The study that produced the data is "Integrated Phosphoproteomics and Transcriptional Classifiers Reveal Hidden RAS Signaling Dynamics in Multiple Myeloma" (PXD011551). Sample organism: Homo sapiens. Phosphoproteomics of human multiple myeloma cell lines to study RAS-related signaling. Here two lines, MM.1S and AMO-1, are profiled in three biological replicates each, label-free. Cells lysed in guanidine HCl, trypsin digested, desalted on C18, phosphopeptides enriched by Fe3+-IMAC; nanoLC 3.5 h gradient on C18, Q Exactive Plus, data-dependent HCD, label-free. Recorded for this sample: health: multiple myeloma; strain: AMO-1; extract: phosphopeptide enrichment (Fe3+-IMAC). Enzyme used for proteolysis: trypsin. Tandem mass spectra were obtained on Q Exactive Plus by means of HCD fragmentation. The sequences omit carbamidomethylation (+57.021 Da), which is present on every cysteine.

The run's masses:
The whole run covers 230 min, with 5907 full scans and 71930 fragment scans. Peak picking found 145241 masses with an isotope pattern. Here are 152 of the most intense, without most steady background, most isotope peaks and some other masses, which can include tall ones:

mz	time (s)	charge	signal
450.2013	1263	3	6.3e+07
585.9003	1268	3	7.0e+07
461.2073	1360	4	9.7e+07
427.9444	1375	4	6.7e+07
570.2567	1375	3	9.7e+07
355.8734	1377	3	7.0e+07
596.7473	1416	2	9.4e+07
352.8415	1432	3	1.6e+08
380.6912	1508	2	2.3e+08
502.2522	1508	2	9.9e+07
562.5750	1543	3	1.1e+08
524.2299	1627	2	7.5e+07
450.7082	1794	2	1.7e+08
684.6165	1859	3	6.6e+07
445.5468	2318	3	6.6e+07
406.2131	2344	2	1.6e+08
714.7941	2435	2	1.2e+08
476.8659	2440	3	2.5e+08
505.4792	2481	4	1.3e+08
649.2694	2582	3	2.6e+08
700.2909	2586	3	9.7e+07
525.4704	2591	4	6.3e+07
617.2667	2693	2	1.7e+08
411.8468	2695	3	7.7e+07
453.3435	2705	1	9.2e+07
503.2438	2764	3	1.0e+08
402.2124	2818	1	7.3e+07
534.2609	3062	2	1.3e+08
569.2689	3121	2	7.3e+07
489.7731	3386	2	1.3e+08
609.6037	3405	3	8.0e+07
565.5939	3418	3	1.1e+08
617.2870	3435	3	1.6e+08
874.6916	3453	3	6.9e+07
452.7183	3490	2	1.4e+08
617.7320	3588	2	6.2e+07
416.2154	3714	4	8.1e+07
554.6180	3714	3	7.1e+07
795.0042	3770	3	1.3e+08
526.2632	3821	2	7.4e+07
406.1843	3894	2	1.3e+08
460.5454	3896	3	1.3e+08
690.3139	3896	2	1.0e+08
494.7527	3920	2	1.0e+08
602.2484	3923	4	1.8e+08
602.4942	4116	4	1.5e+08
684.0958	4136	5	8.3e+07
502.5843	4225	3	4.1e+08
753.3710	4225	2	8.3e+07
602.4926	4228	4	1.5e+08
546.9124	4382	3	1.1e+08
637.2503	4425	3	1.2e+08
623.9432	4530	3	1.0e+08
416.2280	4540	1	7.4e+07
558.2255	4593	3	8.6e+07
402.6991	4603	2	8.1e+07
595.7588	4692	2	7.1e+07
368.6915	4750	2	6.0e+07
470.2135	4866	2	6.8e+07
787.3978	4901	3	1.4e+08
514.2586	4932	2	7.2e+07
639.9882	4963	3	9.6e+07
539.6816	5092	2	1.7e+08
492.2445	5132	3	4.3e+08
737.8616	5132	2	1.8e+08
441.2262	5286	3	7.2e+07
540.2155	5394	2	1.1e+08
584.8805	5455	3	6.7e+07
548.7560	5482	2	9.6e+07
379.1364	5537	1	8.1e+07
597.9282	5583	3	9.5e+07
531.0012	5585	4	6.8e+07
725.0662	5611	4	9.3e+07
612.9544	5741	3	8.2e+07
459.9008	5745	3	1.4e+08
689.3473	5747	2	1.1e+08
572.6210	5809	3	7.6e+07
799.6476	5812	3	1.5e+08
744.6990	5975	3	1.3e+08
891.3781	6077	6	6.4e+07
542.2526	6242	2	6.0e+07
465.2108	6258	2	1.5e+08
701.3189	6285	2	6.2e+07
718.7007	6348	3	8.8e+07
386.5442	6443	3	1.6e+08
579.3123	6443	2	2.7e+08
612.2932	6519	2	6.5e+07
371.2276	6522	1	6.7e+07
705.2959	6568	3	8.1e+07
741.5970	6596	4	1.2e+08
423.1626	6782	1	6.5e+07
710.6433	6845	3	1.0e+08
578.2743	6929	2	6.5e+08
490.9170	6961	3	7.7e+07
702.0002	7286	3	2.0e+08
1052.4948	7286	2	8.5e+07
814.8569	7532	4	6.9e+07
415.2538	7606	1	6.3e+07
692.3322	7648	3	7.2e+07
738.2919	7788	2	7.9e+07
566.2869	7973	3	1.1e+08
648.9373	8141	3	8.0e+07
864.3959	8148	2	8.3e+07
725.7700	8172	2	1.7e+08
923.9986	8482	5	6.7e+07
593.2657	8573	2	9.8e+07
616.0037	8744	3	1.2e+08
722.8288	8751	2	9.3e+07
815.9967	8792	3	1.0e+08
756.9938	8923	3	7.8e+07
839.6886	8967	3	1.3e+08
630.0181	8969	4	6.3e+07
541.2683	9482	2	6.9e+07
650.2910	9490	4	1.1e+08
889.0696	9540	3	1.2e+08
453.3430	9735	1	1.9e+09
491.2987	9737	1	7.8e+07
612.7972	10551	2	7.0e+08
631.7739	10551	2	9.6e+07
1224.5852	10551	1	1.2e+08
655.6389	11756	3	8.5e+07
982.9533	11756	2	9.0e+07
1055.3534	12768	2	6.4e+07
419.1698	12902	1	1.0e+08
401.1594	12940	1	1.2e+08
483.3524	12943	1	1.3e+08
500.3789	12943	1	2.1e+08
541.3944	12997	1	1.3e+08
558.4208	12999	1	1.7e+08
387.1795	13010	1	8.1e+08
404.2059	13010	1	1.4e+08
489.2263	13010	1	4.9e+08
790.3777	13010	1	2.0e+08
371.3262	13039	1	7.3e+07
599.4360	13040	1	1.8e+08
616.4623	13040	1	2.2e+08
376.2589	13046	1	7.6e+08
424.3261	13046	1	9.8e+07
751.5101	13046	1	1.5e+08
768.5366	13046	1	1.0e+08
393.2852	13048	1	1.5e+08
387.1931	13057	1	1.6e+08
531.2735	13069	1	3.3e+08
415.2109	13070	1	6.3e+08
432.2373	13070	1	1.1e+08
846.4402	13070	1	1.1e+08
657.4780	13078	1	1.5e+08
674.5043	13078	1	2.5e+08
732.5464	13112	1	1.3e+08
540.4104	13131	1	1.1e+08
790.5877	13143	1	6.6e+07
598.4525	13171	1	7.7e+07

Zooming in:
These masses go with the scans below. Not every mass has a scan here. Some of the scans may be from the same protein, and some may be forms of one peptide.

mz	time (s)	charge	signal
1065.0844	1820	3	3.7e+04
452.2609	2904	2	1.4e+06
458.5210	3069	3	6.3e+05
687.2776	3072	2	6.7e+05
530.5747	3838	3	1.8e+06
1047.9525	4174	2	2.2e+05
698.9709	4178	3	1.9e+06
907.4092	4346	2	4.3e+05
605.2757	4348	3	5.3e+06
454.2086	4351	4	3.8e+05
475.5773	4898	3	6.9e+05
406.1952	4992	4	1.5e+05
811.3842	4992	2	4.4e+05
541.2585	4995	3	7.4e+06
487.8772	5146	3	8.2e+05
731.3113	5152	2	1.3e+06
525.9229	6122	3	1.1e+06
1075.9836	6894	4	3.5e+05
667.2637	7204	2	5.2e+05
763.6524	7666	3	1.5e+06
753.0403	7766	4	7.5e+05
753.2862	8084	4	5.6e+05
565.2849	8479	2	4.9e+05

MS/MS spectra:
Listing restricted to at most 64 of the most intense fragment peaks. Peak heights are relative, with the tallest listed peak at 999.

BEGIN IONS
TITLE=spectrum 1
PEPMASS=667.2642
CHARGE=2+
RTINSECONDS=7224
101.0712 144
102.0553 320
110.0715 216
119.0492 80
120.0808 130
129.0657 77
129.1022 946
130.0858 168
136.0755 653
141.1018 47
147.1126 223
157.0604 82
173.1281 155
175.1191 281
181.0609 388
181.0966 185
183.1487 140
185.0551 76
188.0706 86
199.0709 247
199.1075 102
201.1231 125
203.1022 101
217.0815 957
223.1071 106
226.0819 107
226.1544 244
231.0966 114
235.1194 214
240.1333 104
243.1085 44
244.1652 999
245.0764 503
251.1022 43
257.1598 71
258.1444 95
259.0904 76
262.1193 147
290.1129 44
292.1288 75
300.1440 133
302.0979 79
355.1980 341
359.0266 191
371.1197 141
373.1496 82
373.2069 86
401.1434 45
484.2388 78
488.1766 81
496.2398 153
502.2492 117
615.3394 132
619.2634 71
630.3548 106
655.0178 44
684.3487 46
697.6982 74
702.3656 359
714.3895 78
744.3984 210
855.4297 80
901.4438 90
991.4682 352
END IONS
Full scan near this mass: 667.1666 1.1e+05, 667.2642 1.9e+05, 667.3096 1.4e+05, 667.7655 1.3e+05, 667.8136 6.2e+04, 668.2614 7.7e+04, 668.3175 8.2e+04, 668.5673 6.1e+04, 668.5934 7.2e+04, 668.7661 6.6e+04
Top candidate: DEGS(+79.97)YSLEEPK
How sure: 99%
From: Syndecan-1 (SDC1, P18827)
Fragment matches:
  102.0553 immonium E
  129.1022 y1-H2O
  130.0858 y1-NH3
  136.0755 immonium Y
  147.1126 y1
  173.1281 internal-SL-CO
  201.1231 internal-SL
  217.0815 a2
  223.1071 internal-YS-CO
  226.1544 y2-H2O
  231.0966 internal-EE-CO
  244.1652 y2
  245.0764 b2
  251.1022 internal-YS
  259.0904 internal-EE
  302.0979 b3
  355.1980 y3-H2O
  371.1197 b4-H3PO4
  373.2069 y3
  484.2388 y4-H2O
  496.2398 y9-H3PO4(2+)
  502.2492 y4
  615.3394 y5
  684.3487 y6-H2O
  702.3656 y6
  991.4682 y9-H3PO4

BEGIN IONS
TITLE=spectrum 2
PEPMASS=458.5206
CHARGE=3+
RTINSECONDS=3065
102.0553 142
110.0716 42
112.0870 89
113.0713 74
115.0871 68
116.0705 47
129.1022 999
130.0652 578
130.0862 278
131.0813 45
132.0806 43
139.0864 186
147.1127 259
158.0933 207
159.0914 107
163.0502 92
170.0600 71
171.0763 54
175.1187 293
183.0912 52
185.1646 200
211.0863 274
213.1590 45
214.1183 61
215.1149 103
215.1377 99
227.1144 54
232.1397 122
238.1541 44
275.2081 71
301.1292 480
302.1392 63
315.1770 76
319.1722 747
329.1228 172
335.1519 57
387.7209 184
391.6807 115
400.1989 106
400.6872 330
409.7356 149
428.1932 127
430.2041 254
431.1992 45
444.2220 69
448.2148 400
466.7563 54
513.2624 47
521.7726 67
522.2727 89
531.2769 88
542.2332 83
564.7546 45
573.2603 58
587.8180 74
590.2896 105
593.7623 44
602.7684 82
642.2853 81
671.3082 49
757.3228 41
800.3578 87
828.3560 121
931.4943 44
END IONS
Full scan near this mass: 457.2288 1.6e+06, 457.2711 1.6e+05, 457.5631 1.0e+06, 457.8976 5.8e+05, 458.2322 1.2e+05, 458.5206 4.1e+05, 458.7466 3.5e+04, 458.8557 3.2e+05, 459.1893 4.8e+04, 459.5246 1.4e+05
Top candidate: ASREES(+79.97)WESGR
How sure: 99%
From: Putative RNA-binding protein Luc7-like 1 (LUC7L, Q9NQ29)
Fragment matches:
  102.0553 immonium E
  112.0870 immonium R-NH3
  131.0813 a2
  158.0933 b3(2+)
  159.0914 immonium W
  175.1187 y1
  215.1149 y2-NH3
  232.1397 y2
  315.1770 b3
  319.1722 y3
  430.2041 y4-H2O
  444.2220 b4
  448.2148 y4
  573.2603 b5
  602.7684 y10-H3PO4(2+)
  642.2853 b6-H3PO4
  828.3560 b7-H3PO4

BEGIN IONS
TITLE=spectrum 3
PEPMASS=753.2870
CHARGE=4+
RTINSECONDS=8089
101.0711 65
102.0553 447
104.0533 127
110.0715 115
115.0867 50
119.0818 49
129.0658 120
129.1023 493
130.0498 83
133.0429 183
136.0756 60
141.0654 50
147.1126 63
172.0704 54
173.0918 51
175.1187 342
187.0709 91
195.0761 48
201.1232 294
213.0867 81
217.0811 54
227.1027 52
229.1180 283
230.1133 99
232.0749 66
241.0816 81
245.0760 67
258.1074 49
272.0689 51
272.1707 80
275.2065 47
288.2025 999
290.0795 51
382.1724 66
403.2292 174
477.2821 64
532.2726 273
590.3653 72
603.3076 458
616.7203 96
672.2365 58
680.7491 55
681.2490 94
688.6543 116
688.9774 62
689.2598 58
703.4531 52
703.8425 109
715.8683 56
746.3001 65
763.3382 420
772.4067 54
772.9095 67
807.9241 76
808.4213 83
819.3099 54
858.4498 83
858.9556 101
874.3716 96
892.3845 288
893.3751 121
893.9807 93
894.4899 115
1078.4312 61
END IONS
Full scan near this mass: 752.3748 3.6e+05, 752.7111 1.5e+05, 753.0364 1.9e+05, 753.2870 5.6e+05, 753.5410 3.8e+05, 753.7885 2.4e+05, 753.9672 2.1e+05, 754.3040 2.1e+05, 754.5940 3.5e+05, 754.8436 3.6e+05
Top candidate: VETQS(+79.97)DEENGRACEMN(+0.98)GEECAEDLR picked at isotope +1
How sure: 50%
Alternative assignments: VETQS(+79.97)DEEN(+0.98)GRACEMNGEECAEDLR picked at isotope +1, probability 35%
From: DNA-binding protein Ikaros (IKZF1, Q13422)
Fragment matches, taking the likeliest candidate:
  101.0711 immonium Q
  102.0553 immonium E
  104.0533 immonium M
  133.0429 immonium C(cam)
  172.0704 internal-NG
  175.1187 y1
  187.0709 internal-GE
  201.1232 a2
  217.0811 internal-DE-CO
  229.1180 b2
  230.1133 internal-TQ
  232.0749 internal-AC
  245.0760 internal-DE
  272.0689 internal-CE-H2O
  288.2025 y2
  290.0795 internal-CE
  382.1724 y6(2+)
  403.2292 y3
  532.2726 y4
  603.3076 y5
  763.3382 y6
  874.3716 y7-H2O
  892.3845 y7
  893.9807 y22(3+)

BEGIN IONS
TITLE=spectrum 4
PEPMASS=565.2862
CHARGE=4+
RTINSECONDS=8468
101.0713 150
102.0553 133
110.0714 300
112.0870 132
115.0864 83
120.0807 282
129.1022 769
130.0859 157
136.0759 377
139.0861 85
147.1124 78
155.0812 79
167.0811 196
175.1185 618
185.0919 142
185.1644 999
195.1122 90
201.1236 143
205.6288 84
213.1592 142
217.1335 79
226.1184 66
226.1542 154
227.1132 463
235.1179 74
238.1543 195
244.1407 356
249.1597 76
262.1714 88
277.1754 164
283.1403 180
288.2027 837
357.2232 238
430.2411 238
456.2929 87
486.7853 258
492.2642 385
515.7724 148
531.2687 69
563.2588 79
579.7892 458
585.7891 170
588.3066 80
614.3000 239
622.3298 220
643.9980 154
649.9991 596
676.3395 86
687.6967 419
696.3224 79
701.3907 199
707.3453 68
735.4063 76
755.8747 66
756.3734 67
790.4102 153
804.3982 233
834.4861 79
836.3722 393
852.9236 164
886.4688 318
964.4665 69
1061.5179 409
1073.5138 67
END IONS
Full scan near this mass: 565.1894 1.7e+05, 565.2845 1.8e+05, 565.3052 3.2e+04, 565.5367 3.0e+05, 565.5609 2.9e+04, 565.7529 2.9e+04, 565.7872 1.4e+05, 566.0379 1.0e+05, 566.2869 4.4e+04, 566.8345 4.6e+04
Top candidate: VISRPPPSVS(+79.97)PPKCIQMER
How sure: 98%
From: Lysine-specific demethylase 2B (KDM2B, Q8NHM5)
Fragment matches:
  101.0713 immonium Q
  102.0553 immonium E
  112.0870 immonium R-NH3
  175.1185 y1
  185.1644 a2
  213.1592 b2
  277.1754 b5(2+)
  357.2232 internal-ISR
  456.2929 b4
  531.2687 y8(2+)
  563.2588 y4
  579.7892 y9(2+)
  614.3000 y10-H3PO4(2+)
  676.3395 y5
  707.3453 y12-H3PO4(2+)
  755.8747 y13-H3PO4(2+)
  756.3734 y13-H3PO4(2+) M+1
  804.3982 y14-H3PO4(2+)
  834.4861 b8
  836.3722 y6
  852.9236 y15-H3PO4(2+)
  964.4665 y7
  1061.5179 y8

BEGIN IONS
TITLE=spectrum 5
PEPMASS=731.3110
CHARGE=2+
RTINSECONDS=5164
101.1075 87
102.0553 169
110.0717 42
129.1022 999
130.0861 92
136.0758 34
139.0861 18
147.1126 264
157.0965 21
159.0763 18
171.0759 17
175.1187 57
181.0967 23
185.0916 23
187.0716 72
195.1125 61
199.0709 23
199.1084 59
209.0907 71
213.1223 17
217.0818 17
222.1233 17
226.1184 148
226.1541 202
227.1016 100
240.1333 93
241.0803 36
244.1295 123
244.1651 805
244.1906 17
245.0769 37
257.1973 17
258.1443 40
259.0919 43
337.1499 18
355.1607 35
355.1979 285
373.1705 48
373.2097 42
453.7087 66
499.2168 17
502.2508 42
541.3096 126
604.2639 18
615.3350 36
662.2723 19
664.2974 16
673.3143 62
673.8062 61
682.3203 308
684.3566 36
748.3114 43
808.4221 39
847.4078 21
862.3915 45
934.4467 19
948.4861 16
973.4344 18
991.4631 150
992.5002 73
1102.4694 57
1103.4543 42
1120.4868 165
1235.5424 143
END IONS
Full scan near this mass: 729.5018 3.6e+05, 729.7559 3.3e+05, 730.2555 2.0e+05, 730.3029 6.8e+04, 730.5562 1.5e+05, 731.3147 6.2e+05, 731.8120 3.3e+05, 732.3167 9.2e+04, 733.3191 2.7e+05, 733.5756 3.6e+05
Against scan 1, the neutral mass is about 128.09 Da heavier. Shared peaks include that scan's y1, y2, y3, y4 and y5. Shifted by that mass: scan 1's b2 to 373.1705 (b3 here).
Top candidate: KDEGSYS(+79.97)LEEPK
How sure: 70%
Alternative assignments: KDEGS(+79.97)YSLEEPK, probability 25%
Same sequence; the site is what is uncertain.
From: Syndecan-1 (SDC1, P18827)
Fragment matches, taking the likeliest candidate:
  101.1075 a1
  102.0553 immonium E
  129.1022 y1-H2O
  130.0861 y1-NH3
  136.0758 immonium Y
  147.1126 y1
  159.0763 internal-EG-CO
  187.0716 internal-EG
  217.0818 internal-DE-CO
  226.1184 b2-H2O
  226.1541 y2-H2O
  227.1016 b2-NH3
  241.0803 internal-EE-H2O
  244.1295 b2
  244.1651 y2
  245.0769 internal-DE
  259.0919 internal-EE
  355.1607 b3-H2O
  355.1979 y3-H2O
  373.1705 b3
  373.2097 y3
  499.2168 b5-H2O
  502.2508 y4
  615.3350 y5
  662.2723 b6-H2O
  682.3203 prec-H3PO4(2+)
  684.3566 y6-H3PO4
  862.3915 b8-H3PO4
  934.4467 y8-H3PO4
  991.4631 y9-H3PO4
  1120.4868 b10-H3PO4
  1235.5424 y11-H3PO4

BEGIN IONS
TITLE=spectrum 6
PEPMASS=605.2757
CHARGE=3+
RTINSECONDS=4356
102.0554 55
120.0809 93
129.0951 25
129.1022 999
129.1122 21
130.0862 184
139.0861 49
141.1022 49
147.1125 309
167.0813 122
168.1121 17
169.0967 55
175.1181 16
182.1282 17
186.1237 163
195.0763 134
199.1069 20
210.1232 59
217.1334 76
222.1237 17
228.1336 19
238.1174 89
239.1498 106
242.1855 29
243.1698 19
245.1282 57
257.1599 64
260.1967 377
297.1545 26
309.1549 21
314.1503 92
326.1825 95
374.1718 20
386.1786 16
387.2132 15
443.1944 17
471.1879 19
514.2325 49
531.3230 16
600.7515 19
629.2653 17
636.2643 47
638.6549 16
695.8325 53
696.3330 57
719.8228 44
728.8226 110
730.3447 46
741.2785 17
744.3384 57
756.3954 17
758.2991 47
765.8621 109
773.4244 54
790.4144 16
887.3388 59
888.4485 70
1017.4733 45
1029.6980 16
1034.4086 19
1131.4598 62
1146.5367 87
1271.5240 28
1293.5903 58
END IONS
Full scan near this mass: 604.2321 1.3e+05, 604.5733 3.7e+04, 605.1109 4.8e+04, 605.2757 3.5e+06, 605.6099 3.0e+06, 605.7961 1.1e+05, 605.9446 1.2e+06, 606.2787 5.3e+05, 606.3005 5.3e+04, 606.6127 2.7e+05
Top candidate: GKAS(+79.97)PFEEDQNRDLK
How sure: 99%
From: Pumilio homolog 2 (PUM2, Q8TB72)
Fragment matches:
  102.0554 immonium E
  120.0809 b3-H2O(2+)
  129.1022 y1-H2O
  129.1122 immonium R
  130.0862 y1-NH3
  147.1125 y1
  168.1121 b2-H2O
  169.0967 b2-NH3
  186.1237 b2
  217.1334 internal-PF-CO
  239.1498 b3-H2O
  242.1855 y2-H2O
  243.1698 y2-NH3
  245.1282 internal-PF
  257.1599 b3
  260.1967 y2
  326.1825 b4-H3PO4
  374.1718 internal-PFE
  386.1786 internal-NRD
  387.2132 y6(2+)
  514.2325 internal-DQNR
  531.3230 y4
  695.8325 y11(2+)
  696.3330 y11(2+) M+1
  728.8226 b13-H3PO4(2+)
  730.3447 y12-H3PO4(2+)
  756.3954 y6-NH3
  765.8621 y13-H3PO4(2+)
  773.4244 y6
  888.4485 y7
  1146.5367 y9

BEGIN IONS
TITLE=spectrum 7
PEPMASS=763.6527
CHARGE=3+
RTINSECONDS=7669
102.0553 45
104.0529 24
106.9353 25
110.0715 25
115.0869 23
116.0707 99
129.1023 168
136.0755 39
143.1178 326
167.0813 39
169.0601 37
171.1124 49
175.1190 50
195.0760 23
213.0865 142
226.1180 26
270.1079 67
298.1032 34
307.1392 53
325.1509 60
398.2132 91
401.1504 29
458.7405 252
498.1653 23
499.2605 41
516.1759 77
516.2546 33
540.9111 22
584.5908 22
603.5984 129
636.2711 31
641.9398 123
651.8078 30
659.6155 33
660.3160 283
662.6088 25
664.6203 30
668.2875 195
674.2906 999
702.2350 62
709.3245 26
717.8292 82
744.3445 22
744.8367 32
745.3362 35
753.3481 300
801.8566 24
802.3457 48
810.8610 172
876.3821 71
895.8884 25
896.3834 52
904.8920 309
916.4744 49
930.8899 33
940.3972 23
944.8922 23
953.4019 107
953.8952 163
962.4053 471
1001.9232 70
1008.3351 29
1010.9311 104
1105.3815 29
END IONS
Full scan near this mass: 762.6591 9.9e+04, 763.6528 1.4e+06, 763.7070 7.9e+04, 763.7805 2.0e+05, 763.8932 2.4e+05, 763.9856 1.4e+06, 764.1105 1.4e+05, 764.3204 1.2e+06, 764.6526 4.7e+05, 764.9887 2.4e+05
Top candidate: GLPN(+0.98)GMDADCKDFNRT(+79.97)PGSR
How sure: 90%
From: Pumilio homolog 2 (PUM2, Q8TB72)
Fragment matches:
  104.0529 immonium M
  143.1178 a2
  171.1124 b2
  175.1190 y1
  398.2132 y4-H2O
  401.1504 internal-PN(+0.98)GM
  458.7405 y8-H3PO4(2+)
  499.2605 y5-H3PO4
  516.2546 y9-H3PO4(2+)
  660.3160 y11-H3PO4(2+)
  668.2875 b7-H2O
  709.3245 y11(2+)
  717.8292 y12-H3PO4(2+)
  753.3481 y6
  802.3457 y13(2+)
  810.8610 y14-H3PO4(2+)
  876.3821 y15-H3PO4(2+)
  904.8920 y16-H3PO4(2+)
  916.4744 y8-H3PO4
  944.8922 y16-H2O(2+)
  953.8952 y16(2+)
  962.4053 y17-H3PO4(2+)
  1010.9311 y18-H3PO4(2+)

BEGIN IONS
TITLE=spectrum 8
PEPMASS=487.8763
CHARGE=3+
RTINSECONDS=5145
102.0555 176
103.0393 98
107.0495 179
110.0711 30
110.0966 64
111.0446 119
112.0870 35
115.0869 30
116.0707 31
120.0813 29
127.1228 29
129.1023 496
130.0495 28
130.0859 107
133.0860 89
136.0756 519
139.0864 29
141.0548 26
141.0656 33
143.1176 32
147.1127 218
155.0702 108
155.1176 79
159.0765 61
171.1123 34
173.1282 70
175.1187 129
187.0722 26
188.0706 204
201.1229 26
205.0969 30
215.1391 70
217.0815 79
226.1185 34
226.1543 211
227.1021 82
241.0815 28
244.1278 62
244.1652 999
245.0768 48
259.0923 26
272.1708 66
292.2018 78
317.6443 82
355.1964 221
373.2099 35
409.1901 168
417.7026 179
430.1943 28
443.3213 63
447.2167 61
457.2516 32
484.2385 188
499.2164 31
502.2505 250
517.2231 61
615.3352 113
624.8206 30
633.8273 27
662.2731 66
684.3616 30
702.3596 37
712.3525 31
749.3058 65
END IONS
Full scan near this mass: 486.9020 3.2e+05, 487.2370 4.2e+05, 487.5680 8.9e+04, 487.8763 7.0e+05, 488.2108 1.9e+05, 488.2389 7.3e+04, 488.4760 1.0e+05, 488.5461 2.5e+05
Compared with scan 1, this peptide measures about 128.09 Da heavier. The peaks in common include that scan's y1, y2, y3, y4 and y5. Moved by the same mass: scan 1's b3 to 430.1943 (b4 here).
Top candidate: KDEGSYS(+79.97)LEEPK
How sure: 60%
Alternative assignments: KDEGS(+79.97)YSLEEPK, probability 35%
Same sequence; the site is what is uncertain.
From: Syndecan-1 (SDC1, P18827)
Fragment matches, taking the likeliest candidate:
  102.0555 immonium E
  129.1023 y1-H2O
  130.0859 y1-NH3
  136.0756 immonium Y
  147.1127 y1
  159.0765 internal-EG-CO
  187.0722 internal-EG
  217.0815 internal-DE-CO
  226.1185 b2-H2O
  226.1543 y2-H2O
  227.1021 b2-NH3
  241.0815 internal-EE-H2O
  244.1278 b2
  244.1652 y2
  245.0768 internal-DE
  259.0923 internal-EE
  355.1964 y3-H2O
  373.2099 y3
  430.1943 b4
  484.2385 y4-H2O
  499.2164 b5-H2O
  502.2505 y4
  517.2231 b5
  615.3352 y5
  662.2731 b6-H2O
  684.3616 y6-H3PO4
  749.3058 b7-H3PO4

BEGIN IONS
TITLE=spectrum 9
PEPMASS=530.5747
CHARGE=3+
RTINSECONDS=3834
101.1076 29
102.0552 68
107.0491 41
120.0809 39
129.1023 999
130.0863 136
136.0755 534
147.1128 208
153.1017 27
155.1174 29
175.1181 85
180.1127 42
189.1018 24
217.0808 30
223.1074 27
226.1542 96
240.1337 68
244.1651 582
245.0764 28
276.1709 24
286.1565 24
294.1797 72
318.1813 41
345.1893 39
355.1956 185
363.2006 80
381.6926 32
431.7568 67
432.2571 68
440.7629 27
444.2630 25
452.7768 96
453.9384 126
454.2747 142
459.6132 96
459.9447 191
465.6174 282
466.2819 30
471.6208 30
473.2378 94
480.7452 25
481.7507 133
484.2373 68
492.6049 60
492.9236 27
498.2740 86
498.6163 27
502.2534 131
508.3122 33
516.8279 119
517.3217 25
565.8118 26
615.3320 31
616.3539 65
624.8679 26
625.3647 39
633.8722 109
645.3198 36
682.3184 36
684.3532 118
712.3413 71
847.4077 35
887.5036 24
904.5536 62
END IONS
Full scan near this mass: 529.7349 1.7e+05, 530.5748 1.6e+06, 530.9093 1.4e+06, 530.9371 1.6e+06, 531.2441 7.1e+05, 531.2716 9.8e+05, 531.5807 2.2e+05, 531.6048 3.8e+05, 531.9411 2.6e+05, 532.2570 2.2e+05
Compared with scan 1, the neutral mass is about 256.19 Da heavier. Recurring here: that scan's y1, y2, y4 and y5.
Top candidate: KKDEGSYS(+79.97)LEEPK
How sure: 90%
Alternative assignments: KKDEGSY(+79.97)SLEEPK, probability 5%
Same sequence; the site is what is uncertain.
From: Syndecan-1 (SDC1, P18827)
Fragment matches, taking the likeliest candidate:
  101.1076 a1
  102.0552 immonium E
  129.1023 b2(2+)
  130.0863 y1-NH3
  136.0755 immonium Y
  147.1128 y1
  217.0808 internal-DE-CO
  226.1542 y2-H2O
  244.1651 y2
  245.0764 internal-DE
  355.1956 b3-NH3
  484.2373 b4-NH3
  502.2534 y4
  615.3320 y5
  645.3198 b6
  682.3184 y12-H3PO4(2+)
  684.3532 y6-H3PO4

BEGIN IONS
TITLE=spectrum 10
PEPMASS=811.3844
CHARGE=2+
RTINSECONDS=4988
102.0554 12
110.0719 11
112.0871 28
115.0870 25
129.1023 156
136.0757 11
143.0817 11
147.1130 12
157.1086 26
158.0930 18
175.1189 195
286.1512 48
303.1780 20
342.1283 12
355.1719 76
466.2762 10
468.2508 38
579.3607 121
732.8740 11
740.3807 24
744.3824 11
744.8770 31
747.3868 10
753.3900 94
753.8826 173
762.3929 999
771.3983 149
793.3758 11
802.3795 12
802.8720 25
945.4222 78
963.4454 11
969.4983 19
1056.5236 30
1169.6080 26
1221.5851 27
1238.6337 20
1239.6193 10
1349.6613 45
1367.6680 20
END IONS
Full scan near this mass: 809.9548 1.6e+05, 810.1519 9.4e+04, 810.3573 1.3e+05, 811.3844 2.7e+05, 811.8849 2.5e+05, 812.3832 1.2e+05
Top candidate: RES(+79.97)LSTSSDLYKR
How sure: 99%
From: Pumilio homolog 2 (PUM2, Q8TB72)
Fragment matches:
  102.0554 immonium E
  112.0871 immonium R-NH3
  136.0757 immonium Y
  157.1086 y1-H2O
  158.0930 y1-NH3
  175.1189 y1
  286.1512 b2
  355.1719 b3-H3PO4
  466.2762 y3
  468.2508 b4-H3PO4
  579.3607 y4
  762.3929 prec-H3PO4(2+)
  802.3795 prec-H2O(2+)
  802.8720 prec-NH3(2+)
  945.4222 b9-H3PO4
  969.4983 y8
  1056.5236 y9
  1169.6080 y10
  1238.6337 y11-H3PO4
  1349.6613 b12-H3PO4
  1367.6680 y12-H3PO4

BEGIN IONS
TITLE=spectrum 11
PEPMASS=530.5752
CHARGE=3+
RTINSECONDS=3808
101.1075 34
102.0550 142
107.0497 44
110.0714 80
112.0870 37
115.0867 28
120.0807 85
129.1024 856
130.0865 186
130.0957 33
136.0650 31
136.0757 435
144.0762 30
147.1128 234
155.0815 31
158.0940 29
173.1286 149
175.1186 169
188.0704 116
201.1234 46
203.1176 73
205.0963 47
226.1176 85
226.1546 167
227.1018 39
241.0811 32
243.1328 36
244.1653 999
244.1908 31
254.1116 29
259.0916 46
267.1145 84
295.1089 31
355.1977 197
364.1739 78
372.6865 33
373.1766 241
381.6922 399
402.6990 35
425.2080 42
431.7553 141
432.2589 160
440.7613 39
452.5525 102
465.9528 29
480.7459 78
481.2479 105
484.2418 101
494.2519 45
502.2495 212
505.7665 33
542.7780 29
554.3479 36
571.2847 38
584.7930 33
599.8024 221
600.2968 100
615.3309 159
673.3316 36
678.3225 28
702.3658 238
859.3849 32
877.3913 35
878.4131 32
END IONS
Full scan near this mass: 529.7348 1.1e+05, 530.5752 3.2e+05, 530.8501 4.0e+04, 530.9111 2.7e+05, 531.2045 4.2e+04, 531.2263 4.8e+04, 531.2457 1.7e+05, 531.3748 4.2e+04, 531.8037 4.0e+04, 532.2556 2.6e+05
The same precursor as scan 9 and at about the same time. A modification may sit on another residue here, which would move the fragments between the two sites. Recurring here: that scan's b2(2+), y1, y2, y4 and y5.
Top candidate: KKDEGS(+79.97)YSLEEPK
How sure: 60%
Alternative assignments: KKDEGSY(+79.97)SLEEPK, probability 35%
Same sequence; the site is what is uncertain.
From: Syndecan-1 (SDC1, P18827)
Fragment matches, taking the likeliest candidate:
  101.1075 a1
  102.0550 immonium E
  129.1024 b2(2+)
  130.0865 y1-NH3
  136.0757 immonium Y
  147.1128 y1
  173.1286 internal-SL-CO
  201.1234 internal-SL
  226.1546 y2-H2O
  227.1018 internal-EP
  241.0811 internal-EE-H2O
  243.1328 internal-LE
  244.1653 y2
  259.0916 internal-EE
  355.1977 b3-NH3
  484.2418 b4-NH3
  502.2495 y4
  615.3309 y5
  702.3658 y6

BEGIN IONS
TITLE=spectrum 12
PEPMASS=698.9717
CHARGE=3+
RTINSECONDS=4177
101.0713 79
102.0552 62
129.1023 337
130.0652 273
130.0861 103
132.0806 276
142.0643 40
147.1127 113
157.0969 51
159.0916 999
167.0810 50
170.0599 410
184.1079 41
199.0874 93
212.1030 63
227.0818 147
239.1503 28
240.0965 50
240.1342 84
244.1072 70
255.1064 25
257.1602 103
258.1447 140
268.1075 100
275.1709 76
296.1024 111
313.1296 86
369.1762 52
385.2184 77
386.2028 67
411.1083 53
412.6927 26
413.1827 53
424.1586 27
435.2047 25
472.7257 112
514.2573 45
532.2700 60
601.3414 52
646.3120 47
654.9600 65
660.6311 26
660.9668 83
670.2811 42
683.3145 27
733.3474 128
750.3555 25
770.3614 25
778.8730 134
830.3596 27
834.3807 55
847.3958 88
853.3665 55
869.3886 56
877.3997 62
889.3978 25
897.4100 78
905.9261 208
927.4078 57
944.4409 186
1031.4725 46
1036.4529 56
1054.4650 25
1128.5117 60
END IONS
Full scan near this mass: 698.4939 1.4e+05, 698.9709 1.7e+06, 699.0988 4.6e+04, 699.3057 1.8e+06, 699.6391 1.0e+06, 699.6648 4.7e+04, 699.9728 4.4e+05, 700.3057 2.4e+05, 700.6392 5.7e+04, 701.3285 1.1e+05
Top candidate: WGS(+79.97)QGNRTPSPNSNEQQK
How sure: 98%
From: Differentially expressed in FDCP 6 homolog (DEF6, Q9H4E7)
Fragment matches:
  101.0713 immonium Q
  102.0552 immonium E
  129.1023 y1-H2O
  130.0861 y1-NH3
  147.1127 y1
  159.0916 immonium W
  184.1079 internal-PN-CO
  212.1030 internal-PN
  244.1072 b2
  257.1602 y2-H2O
  258.1447 y2-NH3
  275.1709 y2
  313.1296 b3-H3PO4
  385.2184 y3-H2O
  386.2028 y3-NH3
  411.1083 b3
  435.2047 b8-H3PO4(2+)
  472.7257 y8(2+)
  514.2573 y4-H2O
  532.2700 y4
  646.3120 y5
  670.2811 internal-PNSNEQ
  733.3474 y6
  750.3555 y13(2+)
  770.3614 y14-NH3(2+)
  778.8730 y14(2+)
  830.3596 y7-NH3
  834.3807 y15-NH3(2+)
  847.3958 y7
  869.3886 b8-H3PO4
  877.3997 y16-H3PO4(2+)
  905.9261 y17-H3PO4(2+)
  927.4078 y8-NH3
  944.4409 y8
  1031.4725 y9
  1128.5117 y10

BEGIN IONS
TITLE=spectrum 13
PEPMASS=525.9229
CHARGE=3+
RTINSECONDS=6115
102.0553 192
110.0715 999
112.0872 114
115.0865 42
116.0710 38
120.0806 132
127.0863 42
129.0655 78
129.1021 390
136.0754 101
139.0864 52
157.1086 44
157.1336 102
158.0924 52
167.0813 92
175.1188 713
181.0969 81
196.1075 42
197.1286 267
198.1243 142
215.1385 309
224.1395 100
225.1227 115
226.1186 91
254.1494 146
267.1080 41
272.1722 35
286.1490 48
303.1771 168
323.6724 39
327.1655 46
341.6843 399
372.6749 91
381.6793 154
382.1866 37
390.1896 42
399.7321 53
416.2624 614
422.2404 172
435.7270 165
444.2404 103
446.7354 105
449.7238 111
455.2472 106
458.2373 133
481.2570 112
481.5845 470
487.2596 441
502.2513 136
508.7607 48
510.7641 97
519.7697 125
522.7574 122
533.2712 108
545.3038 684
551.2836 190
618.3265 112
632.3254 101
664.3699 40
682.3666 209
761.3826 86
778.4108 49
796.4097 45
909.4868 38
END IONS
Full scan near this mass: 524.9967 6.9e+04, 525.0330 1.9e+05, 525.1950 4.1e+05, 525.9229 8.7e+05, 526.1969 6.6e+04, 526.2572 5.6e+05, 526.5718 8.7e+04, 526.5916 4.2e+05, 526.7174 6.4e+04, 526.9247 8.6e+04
Top candidate: ELS(+79.97)KELNHEIQR
How sure: 99%
From: Lysine-specific demethylase 2B (KDM2B, Q8NHM5)
Fragment matches:
  102.0553 a1
  110.0715 immonium H
  112.0872 immonium R-NH3
  157.1086 y1-H2O
  158.0924 y1-NH3
  175.1188 y1
  215.1385 a2
  225.1227 b2-H2O
  267.1080 internal-HE
  286.1490 y2-NH3
  303.1771 y2
  341.6843 y5(2+)
  381.6793 b6-H2O(2+)
  390.1896 y6-NH3(2+)
  416.2624 y3
  446.7354 y7-NH3(2+)
  455.2472 y7(2+)
  510.7641 y8-H2O(2+)
  519.7697 y8(2+)
  545.3038 y4
  618.3265 y10-H3PO4(2+)
  682.3666 y5
  796.4097 y6
  909.4868 y7

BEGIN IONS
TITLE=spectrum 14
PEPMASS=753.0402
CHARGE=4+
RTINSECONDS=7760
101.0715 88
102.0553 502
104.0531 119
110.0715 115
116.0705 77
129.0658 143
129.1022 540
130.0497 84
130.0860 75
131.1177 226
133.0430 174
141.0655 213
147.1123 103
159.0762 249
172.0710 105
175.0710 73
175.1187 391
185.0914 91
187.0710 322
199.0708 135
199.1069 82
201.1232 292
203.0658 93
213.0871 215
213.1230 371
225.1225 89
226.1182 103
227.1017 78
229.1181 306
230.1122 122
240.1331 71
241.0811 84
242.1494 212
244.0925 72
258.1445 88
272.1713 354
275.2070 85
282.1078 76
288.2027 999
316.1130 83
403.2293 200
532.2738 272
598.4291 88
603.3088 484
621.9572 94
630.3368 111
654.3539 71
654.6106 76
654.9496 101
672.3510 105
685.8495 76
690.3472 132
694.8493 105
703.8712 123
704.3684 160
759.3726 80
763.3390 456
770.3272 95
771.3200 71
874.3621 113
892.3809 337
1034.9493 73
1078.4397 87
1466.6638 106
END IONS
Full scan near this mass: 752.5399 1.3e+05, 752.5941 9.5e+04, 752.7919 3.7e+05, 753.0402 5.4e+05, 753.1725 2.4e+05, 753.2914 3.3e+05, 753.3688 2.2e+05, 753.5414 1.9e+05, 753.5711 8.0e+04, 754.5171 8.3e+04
Top candidate: VETQS(+79.97)DEENGRACEMNGEECAEDLR picked at isotope +1
How sure: 45%
Alternative assignments: VET(+79.97)QSDEENGRACEMNGEECAEDLR picked at isotope +1, probability 35%; VETQS(+79.97)DEENGRACEMN(+0.98)GEECAEDLR, probability 5%
From: DNA-binding protein Ikaros (IKZF1, Q13422)
Fragment matches, taking the likeliest candidate:
  101.0715 immonium Q
  102.0553 immonium E
  104.0531 immonium M
  133.0430 immonium C(cam)
  175.1187 y1
  201.1232 a2
  229.1181 b2
  288.2027 y2
  316.1130 internal-GEE
  403.2293 y3
  532.2738 y4
  603.3088 y5
  763.3390 y6
  771.3200 b7-H3PO4
  892.3809 y7
  1078.4397 y9

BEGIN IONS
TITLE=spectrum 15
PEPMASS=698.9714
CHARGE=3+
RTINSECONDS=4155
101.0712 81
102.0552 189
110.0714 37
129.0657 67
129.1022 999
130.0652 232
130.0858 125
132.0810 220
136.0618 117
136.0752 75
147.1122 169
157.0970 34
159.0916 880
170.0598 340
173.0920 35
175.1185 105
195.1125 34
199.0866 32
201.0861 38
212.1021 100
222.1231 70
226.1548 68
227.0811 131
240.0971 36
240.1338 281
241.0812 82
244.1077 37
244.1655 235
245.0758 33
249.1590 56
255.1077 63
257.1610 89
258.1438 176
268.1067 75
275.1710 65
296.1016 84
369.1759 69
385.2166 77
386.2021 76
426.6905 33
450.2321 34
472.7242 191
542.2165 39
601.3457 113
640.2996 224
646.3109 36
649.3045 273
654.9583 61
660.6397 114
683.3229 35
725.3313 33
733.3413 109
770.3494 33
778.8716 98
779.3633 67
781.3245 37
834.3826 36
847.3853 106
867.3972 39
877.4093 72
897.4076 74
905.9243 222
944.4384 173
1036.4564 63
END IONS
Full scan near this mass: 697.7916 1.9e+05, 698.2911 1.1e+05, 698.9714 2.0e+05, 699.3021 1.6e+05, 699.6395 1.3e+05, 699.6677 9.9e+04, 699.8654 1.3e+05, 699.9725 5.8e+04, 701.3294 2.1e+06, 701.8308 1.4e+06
Same precursor as scan 12 and at about the same time. Shared peaks include scan 12's y1, y2, y5, y6, y7, y8, y8(2+) and y14(2+).
Top candidate: WGS(+79.97)QGNRTPSPNSNEQQK
How sure: 70%
Alternative assignments: WGSQGNRT(+79.97)PSPNSNEQQK, probability 15%; WGSQGNRTPS(+79.97)PNSNEQQK, probability 15%
Same sequence; the site is what is uncertain.
From: Differentially expressed in FDCP 6 homolog (DEF6, Q9H4E7)
Fragment matches, taking the likeliest candidate:
  101.0712 immonium Q
  102.0552 immonium E
  129.1022 y1-H2O
  130.0858 y1-NH3
  147.1122 y1
  159.0916 immonium W
  244.1077 b2
  257.1610 y2-H2O
  258.1438 y2-NH3
  275.1710 y2
  385.2166 y3-H2O
  386.2021 y3-NH3
  472.7242 y8(2+)
  542.2165 internal-PNSNE
  646.3109 y5
  733.3413 y6
  770.3494 y14-NH3(2+)
  778.8716 y14(2+)
  834.3826 y15-NH3(2+)
  847.3853 y7
  877.4093 y16-H3PO4(2+)
  905.9243 y17-H3PO4(2+)
  944.4384 y8

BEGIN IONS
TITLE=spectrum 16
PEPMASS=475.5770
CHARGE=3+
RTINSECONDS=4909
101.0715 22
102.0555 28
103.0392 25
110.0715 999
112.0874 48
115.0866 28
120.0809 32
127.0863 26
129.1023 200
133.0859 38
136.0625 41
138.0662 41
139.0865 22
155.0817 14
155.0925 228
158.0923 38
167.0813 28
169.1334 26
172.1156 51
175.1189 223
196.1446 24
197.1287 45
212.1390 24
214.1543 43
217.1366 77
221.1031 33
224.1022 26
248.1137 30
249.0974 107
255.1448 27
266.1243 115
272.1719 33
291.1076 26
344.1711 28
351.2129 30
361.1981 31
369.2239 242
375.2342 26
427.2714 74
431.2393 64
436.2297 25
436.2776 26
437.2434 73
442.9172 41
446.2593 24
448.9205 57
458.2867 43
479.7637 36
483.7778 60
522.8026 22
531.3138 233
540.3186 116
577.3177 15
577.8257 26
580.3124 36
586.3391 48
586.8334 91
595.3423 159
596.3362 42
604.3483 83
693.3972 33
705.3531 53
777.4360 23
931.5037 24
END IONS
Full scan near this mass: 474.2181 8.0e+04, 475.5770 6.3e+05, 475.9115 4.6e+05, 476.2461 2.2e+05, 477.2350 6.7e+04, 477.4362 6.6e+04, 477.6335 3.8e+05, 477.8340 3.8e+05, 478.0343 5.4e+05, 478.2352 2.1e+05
Top candidate: HQLGPSLRS(+79.97)PPR
How sure: 90%
Alternative assignments: HQLGPS(+79.97)LRSPPR, probability 10%
Same sequence; the site is what is uncertain.
From: Lysine-specific demethylase 2B (KDM2B, Q8NHM5)
Fragment matches, taking the likeliest candidate:
  101.0715 immonium Q
  110.0715 immonium H
  112.0874 immonium R-NH3
  127.0863 internal-GP-CO
  155.0817 internal-GP
  158.0923 y1-NH3
  175.1189 y1
  248.1137 b2-H2O
  249.0974 b2-NH3
  255.1448 y2-NH3
  266.1243 b2
  272.1719 y2
  351.2129 a3
  361.1981 b3-H2O
  369.2239 y3
  436.2297 b4
  442.9172 prec-H3PO4(3+)
  446.2593 y8-H3PO4(2+)
  479.7637 b9-H3PO4(2+)
  531.3138 y10-H3PO4(2+)
  595.3423 y11-H3PO4(2+)

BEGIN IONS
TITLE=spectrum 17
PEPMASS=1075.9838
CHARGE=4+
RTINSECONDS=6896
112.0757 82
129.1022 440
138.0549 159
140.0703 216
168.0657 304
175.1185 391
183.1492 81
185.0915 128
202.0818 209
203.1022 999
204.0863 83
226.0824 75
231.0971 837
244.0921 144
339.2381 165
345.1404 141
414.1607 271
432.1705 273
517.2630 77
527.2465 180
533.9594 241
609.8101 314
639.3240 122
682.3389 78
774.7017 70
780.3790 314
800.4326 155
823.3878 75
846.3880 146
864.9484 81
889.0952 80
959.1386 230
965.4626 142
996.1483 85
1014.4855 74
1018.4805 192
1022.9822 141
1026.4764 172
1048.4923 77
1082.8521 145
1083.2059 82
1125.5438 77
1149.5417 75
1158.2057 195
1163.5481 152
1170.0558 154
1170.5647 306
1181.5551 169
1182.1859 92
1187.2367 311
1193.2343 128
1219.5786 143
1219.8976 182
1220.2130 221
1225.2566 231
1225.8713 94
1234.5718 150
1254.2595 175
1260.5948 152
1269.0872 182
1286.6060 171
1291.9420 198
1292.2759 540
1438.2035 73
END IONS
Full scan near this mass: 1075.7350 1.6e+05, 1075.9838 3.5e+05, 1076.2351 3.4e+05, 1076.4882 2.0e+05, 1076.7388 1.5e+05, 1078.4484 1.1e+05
Top candidate: TENSLANENQQPIKS(+79.97)EPES(+79.97)EGEEPKRPPGICERPHR picked at isotope +1
How sure: 60%
Alternative assignments: TENSLANEN(+0.98)QQPIKS(+79.97)EPES(+79.97)EGEEPKRPPGICERPHR, probability 10%; TENSLAN(+0.98)ENQQPIKS(+79.97)EPES(+79.97)EGEEPKRPPGICERPHR, probability 10%
Either deamidation, or the instrument picked a heavier isotope.
From: Lysine-specific demethylase 2B (KDM2B, Q8NHM5), if the peptide is right
Fragment matches, taking the likeliest candidate:
  175.1185 y1
  203.1022 a2
  231.0971 b2
  339.2381 internal-PIK
  345.1404 b3
  414.1607 b4-H2O
  432.1705 b4
  527.2465 b5-H2O
  533.9594 y13(3+)
  609.8101 y10(2+)
  800.4326 y13(2+)
  864.9484 y14(2+)
  1170.0558 y20-H3PO4(2+)
  1170.5647 y20-H3PO4(2+) M+1

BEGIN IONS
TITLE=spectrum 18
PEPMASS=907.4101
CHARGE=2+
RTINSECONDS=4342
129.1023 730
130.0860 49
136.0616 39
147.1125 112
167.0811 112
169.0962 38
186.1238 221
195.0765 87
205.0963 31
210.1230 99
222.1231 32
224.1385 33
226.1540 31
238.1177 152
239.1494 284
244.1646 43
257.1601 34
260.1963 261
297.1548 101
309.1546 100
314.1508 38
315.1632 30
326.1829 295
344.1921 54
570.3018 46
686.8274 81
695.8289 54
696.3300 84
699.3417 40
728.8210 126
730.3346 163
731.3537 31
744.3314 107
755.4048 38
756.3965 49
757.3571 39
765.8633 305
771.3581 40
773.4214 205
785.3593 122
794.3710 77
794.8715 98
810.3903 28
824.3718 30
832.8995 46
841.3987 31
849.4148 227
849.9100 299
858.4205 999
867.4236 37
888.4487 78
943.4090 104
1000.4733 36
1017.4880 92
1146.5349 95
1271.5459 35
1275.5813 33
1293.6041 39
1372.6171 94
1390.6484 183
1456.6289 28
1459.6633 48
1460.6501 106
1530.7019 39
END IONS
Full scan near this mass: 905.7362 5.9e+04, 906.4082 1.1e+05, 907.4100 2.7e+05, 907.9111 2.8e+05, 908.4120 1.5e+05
Same neutral mass as scan 6, at another charge and at about the same time. Shared peaks include scan 6's b2, b3, y1, y2, y6, y7, y9 and y11(2+).
Top candidate: GKAS(+79.97)PFEEDQNRDLK
How sure: 99%
From: Pumilio homolog 2 (PUM2, Q8TB72)
Fragment matches:
  129.1023 y1-H2O
  130.0860 y1-NH3
  147.1125 y1
  169.0962 b2-NH3
  186.1238 b2
  239.1494 b3-H2O
  257.1601 b3
  260.1963 y2
  326.1829 b4-H3PO4
  570.3018 b6-H3PO4
  686.8274 y11-H2O(2+)
  695.8289 y11(2+)
  696.3300 y11(2+) M+1
  699.3417 b7-H3PO4
  728.8210 b13-H3PO4(2+)
  730.3346 y12-H3PO4(2+)
  755.4048 y6-H2O
  756.3965 y6-NH3
  765.8633 y13-H3PO4(2+)
  773.4214 y6
  785.3593 b14-H3PO4(2+)
  858.4205 prec-H3PO4(2+)
  888.4487 y7
  943.4090 b9-H3PO4
  1000.4733 y8-NH3
  1017.4880 y8
  1146.5349 y9
  1275.5813 y10-H2O
  1293.6041 y10
  1390.6484 y11
  1456.6289 b13-H3PO4
  1459.6633 y12-H3PO4
  1530.7019 y13-H3PO4

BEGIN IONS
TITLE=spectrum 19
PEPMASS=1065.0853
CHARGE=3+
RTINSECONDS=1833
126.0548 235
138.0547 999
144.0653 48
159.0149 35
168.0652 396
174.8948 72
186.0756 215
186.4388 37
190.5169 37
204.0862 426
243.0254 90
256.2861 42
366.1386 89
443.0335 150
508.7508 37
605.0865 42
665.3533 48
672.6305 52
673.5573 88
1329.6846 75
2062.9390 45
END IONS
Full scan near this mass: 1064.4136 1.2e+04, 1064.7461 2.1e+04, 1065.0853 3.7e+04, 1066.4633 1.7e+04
Top candidate: unknown

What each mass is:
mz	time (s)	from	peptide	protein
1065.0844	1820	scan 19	unassigned	-
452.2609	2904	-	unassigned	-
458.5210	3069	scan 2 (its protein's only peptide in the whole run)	ASREES(+79.97)WESGR	LUC7L (rests on one peptide)
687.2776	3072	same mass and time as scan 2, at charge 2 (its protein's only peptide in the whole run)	ASREES(+79.97)WESGR	LUC7L (rests on one peptide)
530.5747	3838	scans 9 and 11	KKDEGSYS(+79.97)LEEPK (site uncertain)	SDC1
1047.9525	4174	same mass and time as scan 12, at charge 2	WGS(+79.97)QGNRTPSPNSNEQQK	DEF6
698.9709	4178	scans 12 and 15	WGS(+79.97)QGNRTPSPNSNEQQK	DEF6
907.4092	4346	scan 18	GKAS(+79.97)PFEEDQNRDLK	PUM2
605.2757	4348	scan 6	GKAS(+79.97)PFEEDQNRDLK	PUM2
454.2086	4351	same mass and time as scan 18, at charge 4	GKAS(+79.97)PFEEDQNRDLK	PUM2
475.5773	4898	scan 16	HQLGPSLRS(+79.97)PPR (site uncertain)	KDM2B
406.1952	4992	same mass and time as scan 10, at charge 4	RES(+79.97)LSTSSDLYKR	PUM2
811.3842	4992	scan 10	RES(+79.97)LSTSSDLYKR	PUM2
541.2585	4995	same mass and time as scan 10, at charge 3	RES(+79.97)LSTSSDLYKR	PUM2
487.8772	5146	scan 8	KDEGSYS(+79.97)LEEPK (site uncertain)	SDC1
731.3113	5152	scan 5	KDEGSYS(+79.97)LEEPK (site uncertain)	SDC1
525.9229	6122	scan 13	ELS(+79.97)KELNHEIQR	KDM2B
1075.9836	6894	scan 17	TENSLANENQQPIKS(+79.97)EPES(+79.97)EGEEPKRPPGICERPHR picked at isotope +1 (uncertain)	KDM2B, if the peptide is right
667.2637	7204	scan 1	DEGS(+79.97)YSLEEPK	SDC1
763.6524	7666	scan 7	GLPN(+0.98)GMDADCKDFNRT(+79.97)PGSR	PUM2
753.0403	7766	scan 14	VETQS(+79.97)DEENGRACEMNGEECAEDLR picked at isotope +1 (modification uncertain)	IKZF1
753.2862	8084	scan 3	VETQS(+79.97)DEENGRACEMN(+0.98)GEECAEDLR picked at isotope +1 (uncertain)	IKZF1
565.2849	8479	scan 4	VISRPPPSVS(+79.97)PPKCIQMER	KDM2B

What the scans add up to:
- Scans 1, 5, 8, 9 and 11: 3 peptides of Syndecan-1 (SDC1, P18827). These scans cover residues 280-292 of its 310 residues.
- Scans 4, 13 and 16: 3 peptides of Lysine-specific demethylase 2B (KDM2B, Q8NHM5). These scans cover residues 949-960 and 1010-1040 of its 1336 residues. Scan 17 may belong here too.
- Scans 6, 7, 10 and 18: 3 peptides of Pumilio homolog 2 (PUM2, Q8TB72). These scans cover residues 133-147, 160-179 and 585-597 of its 1066 residues.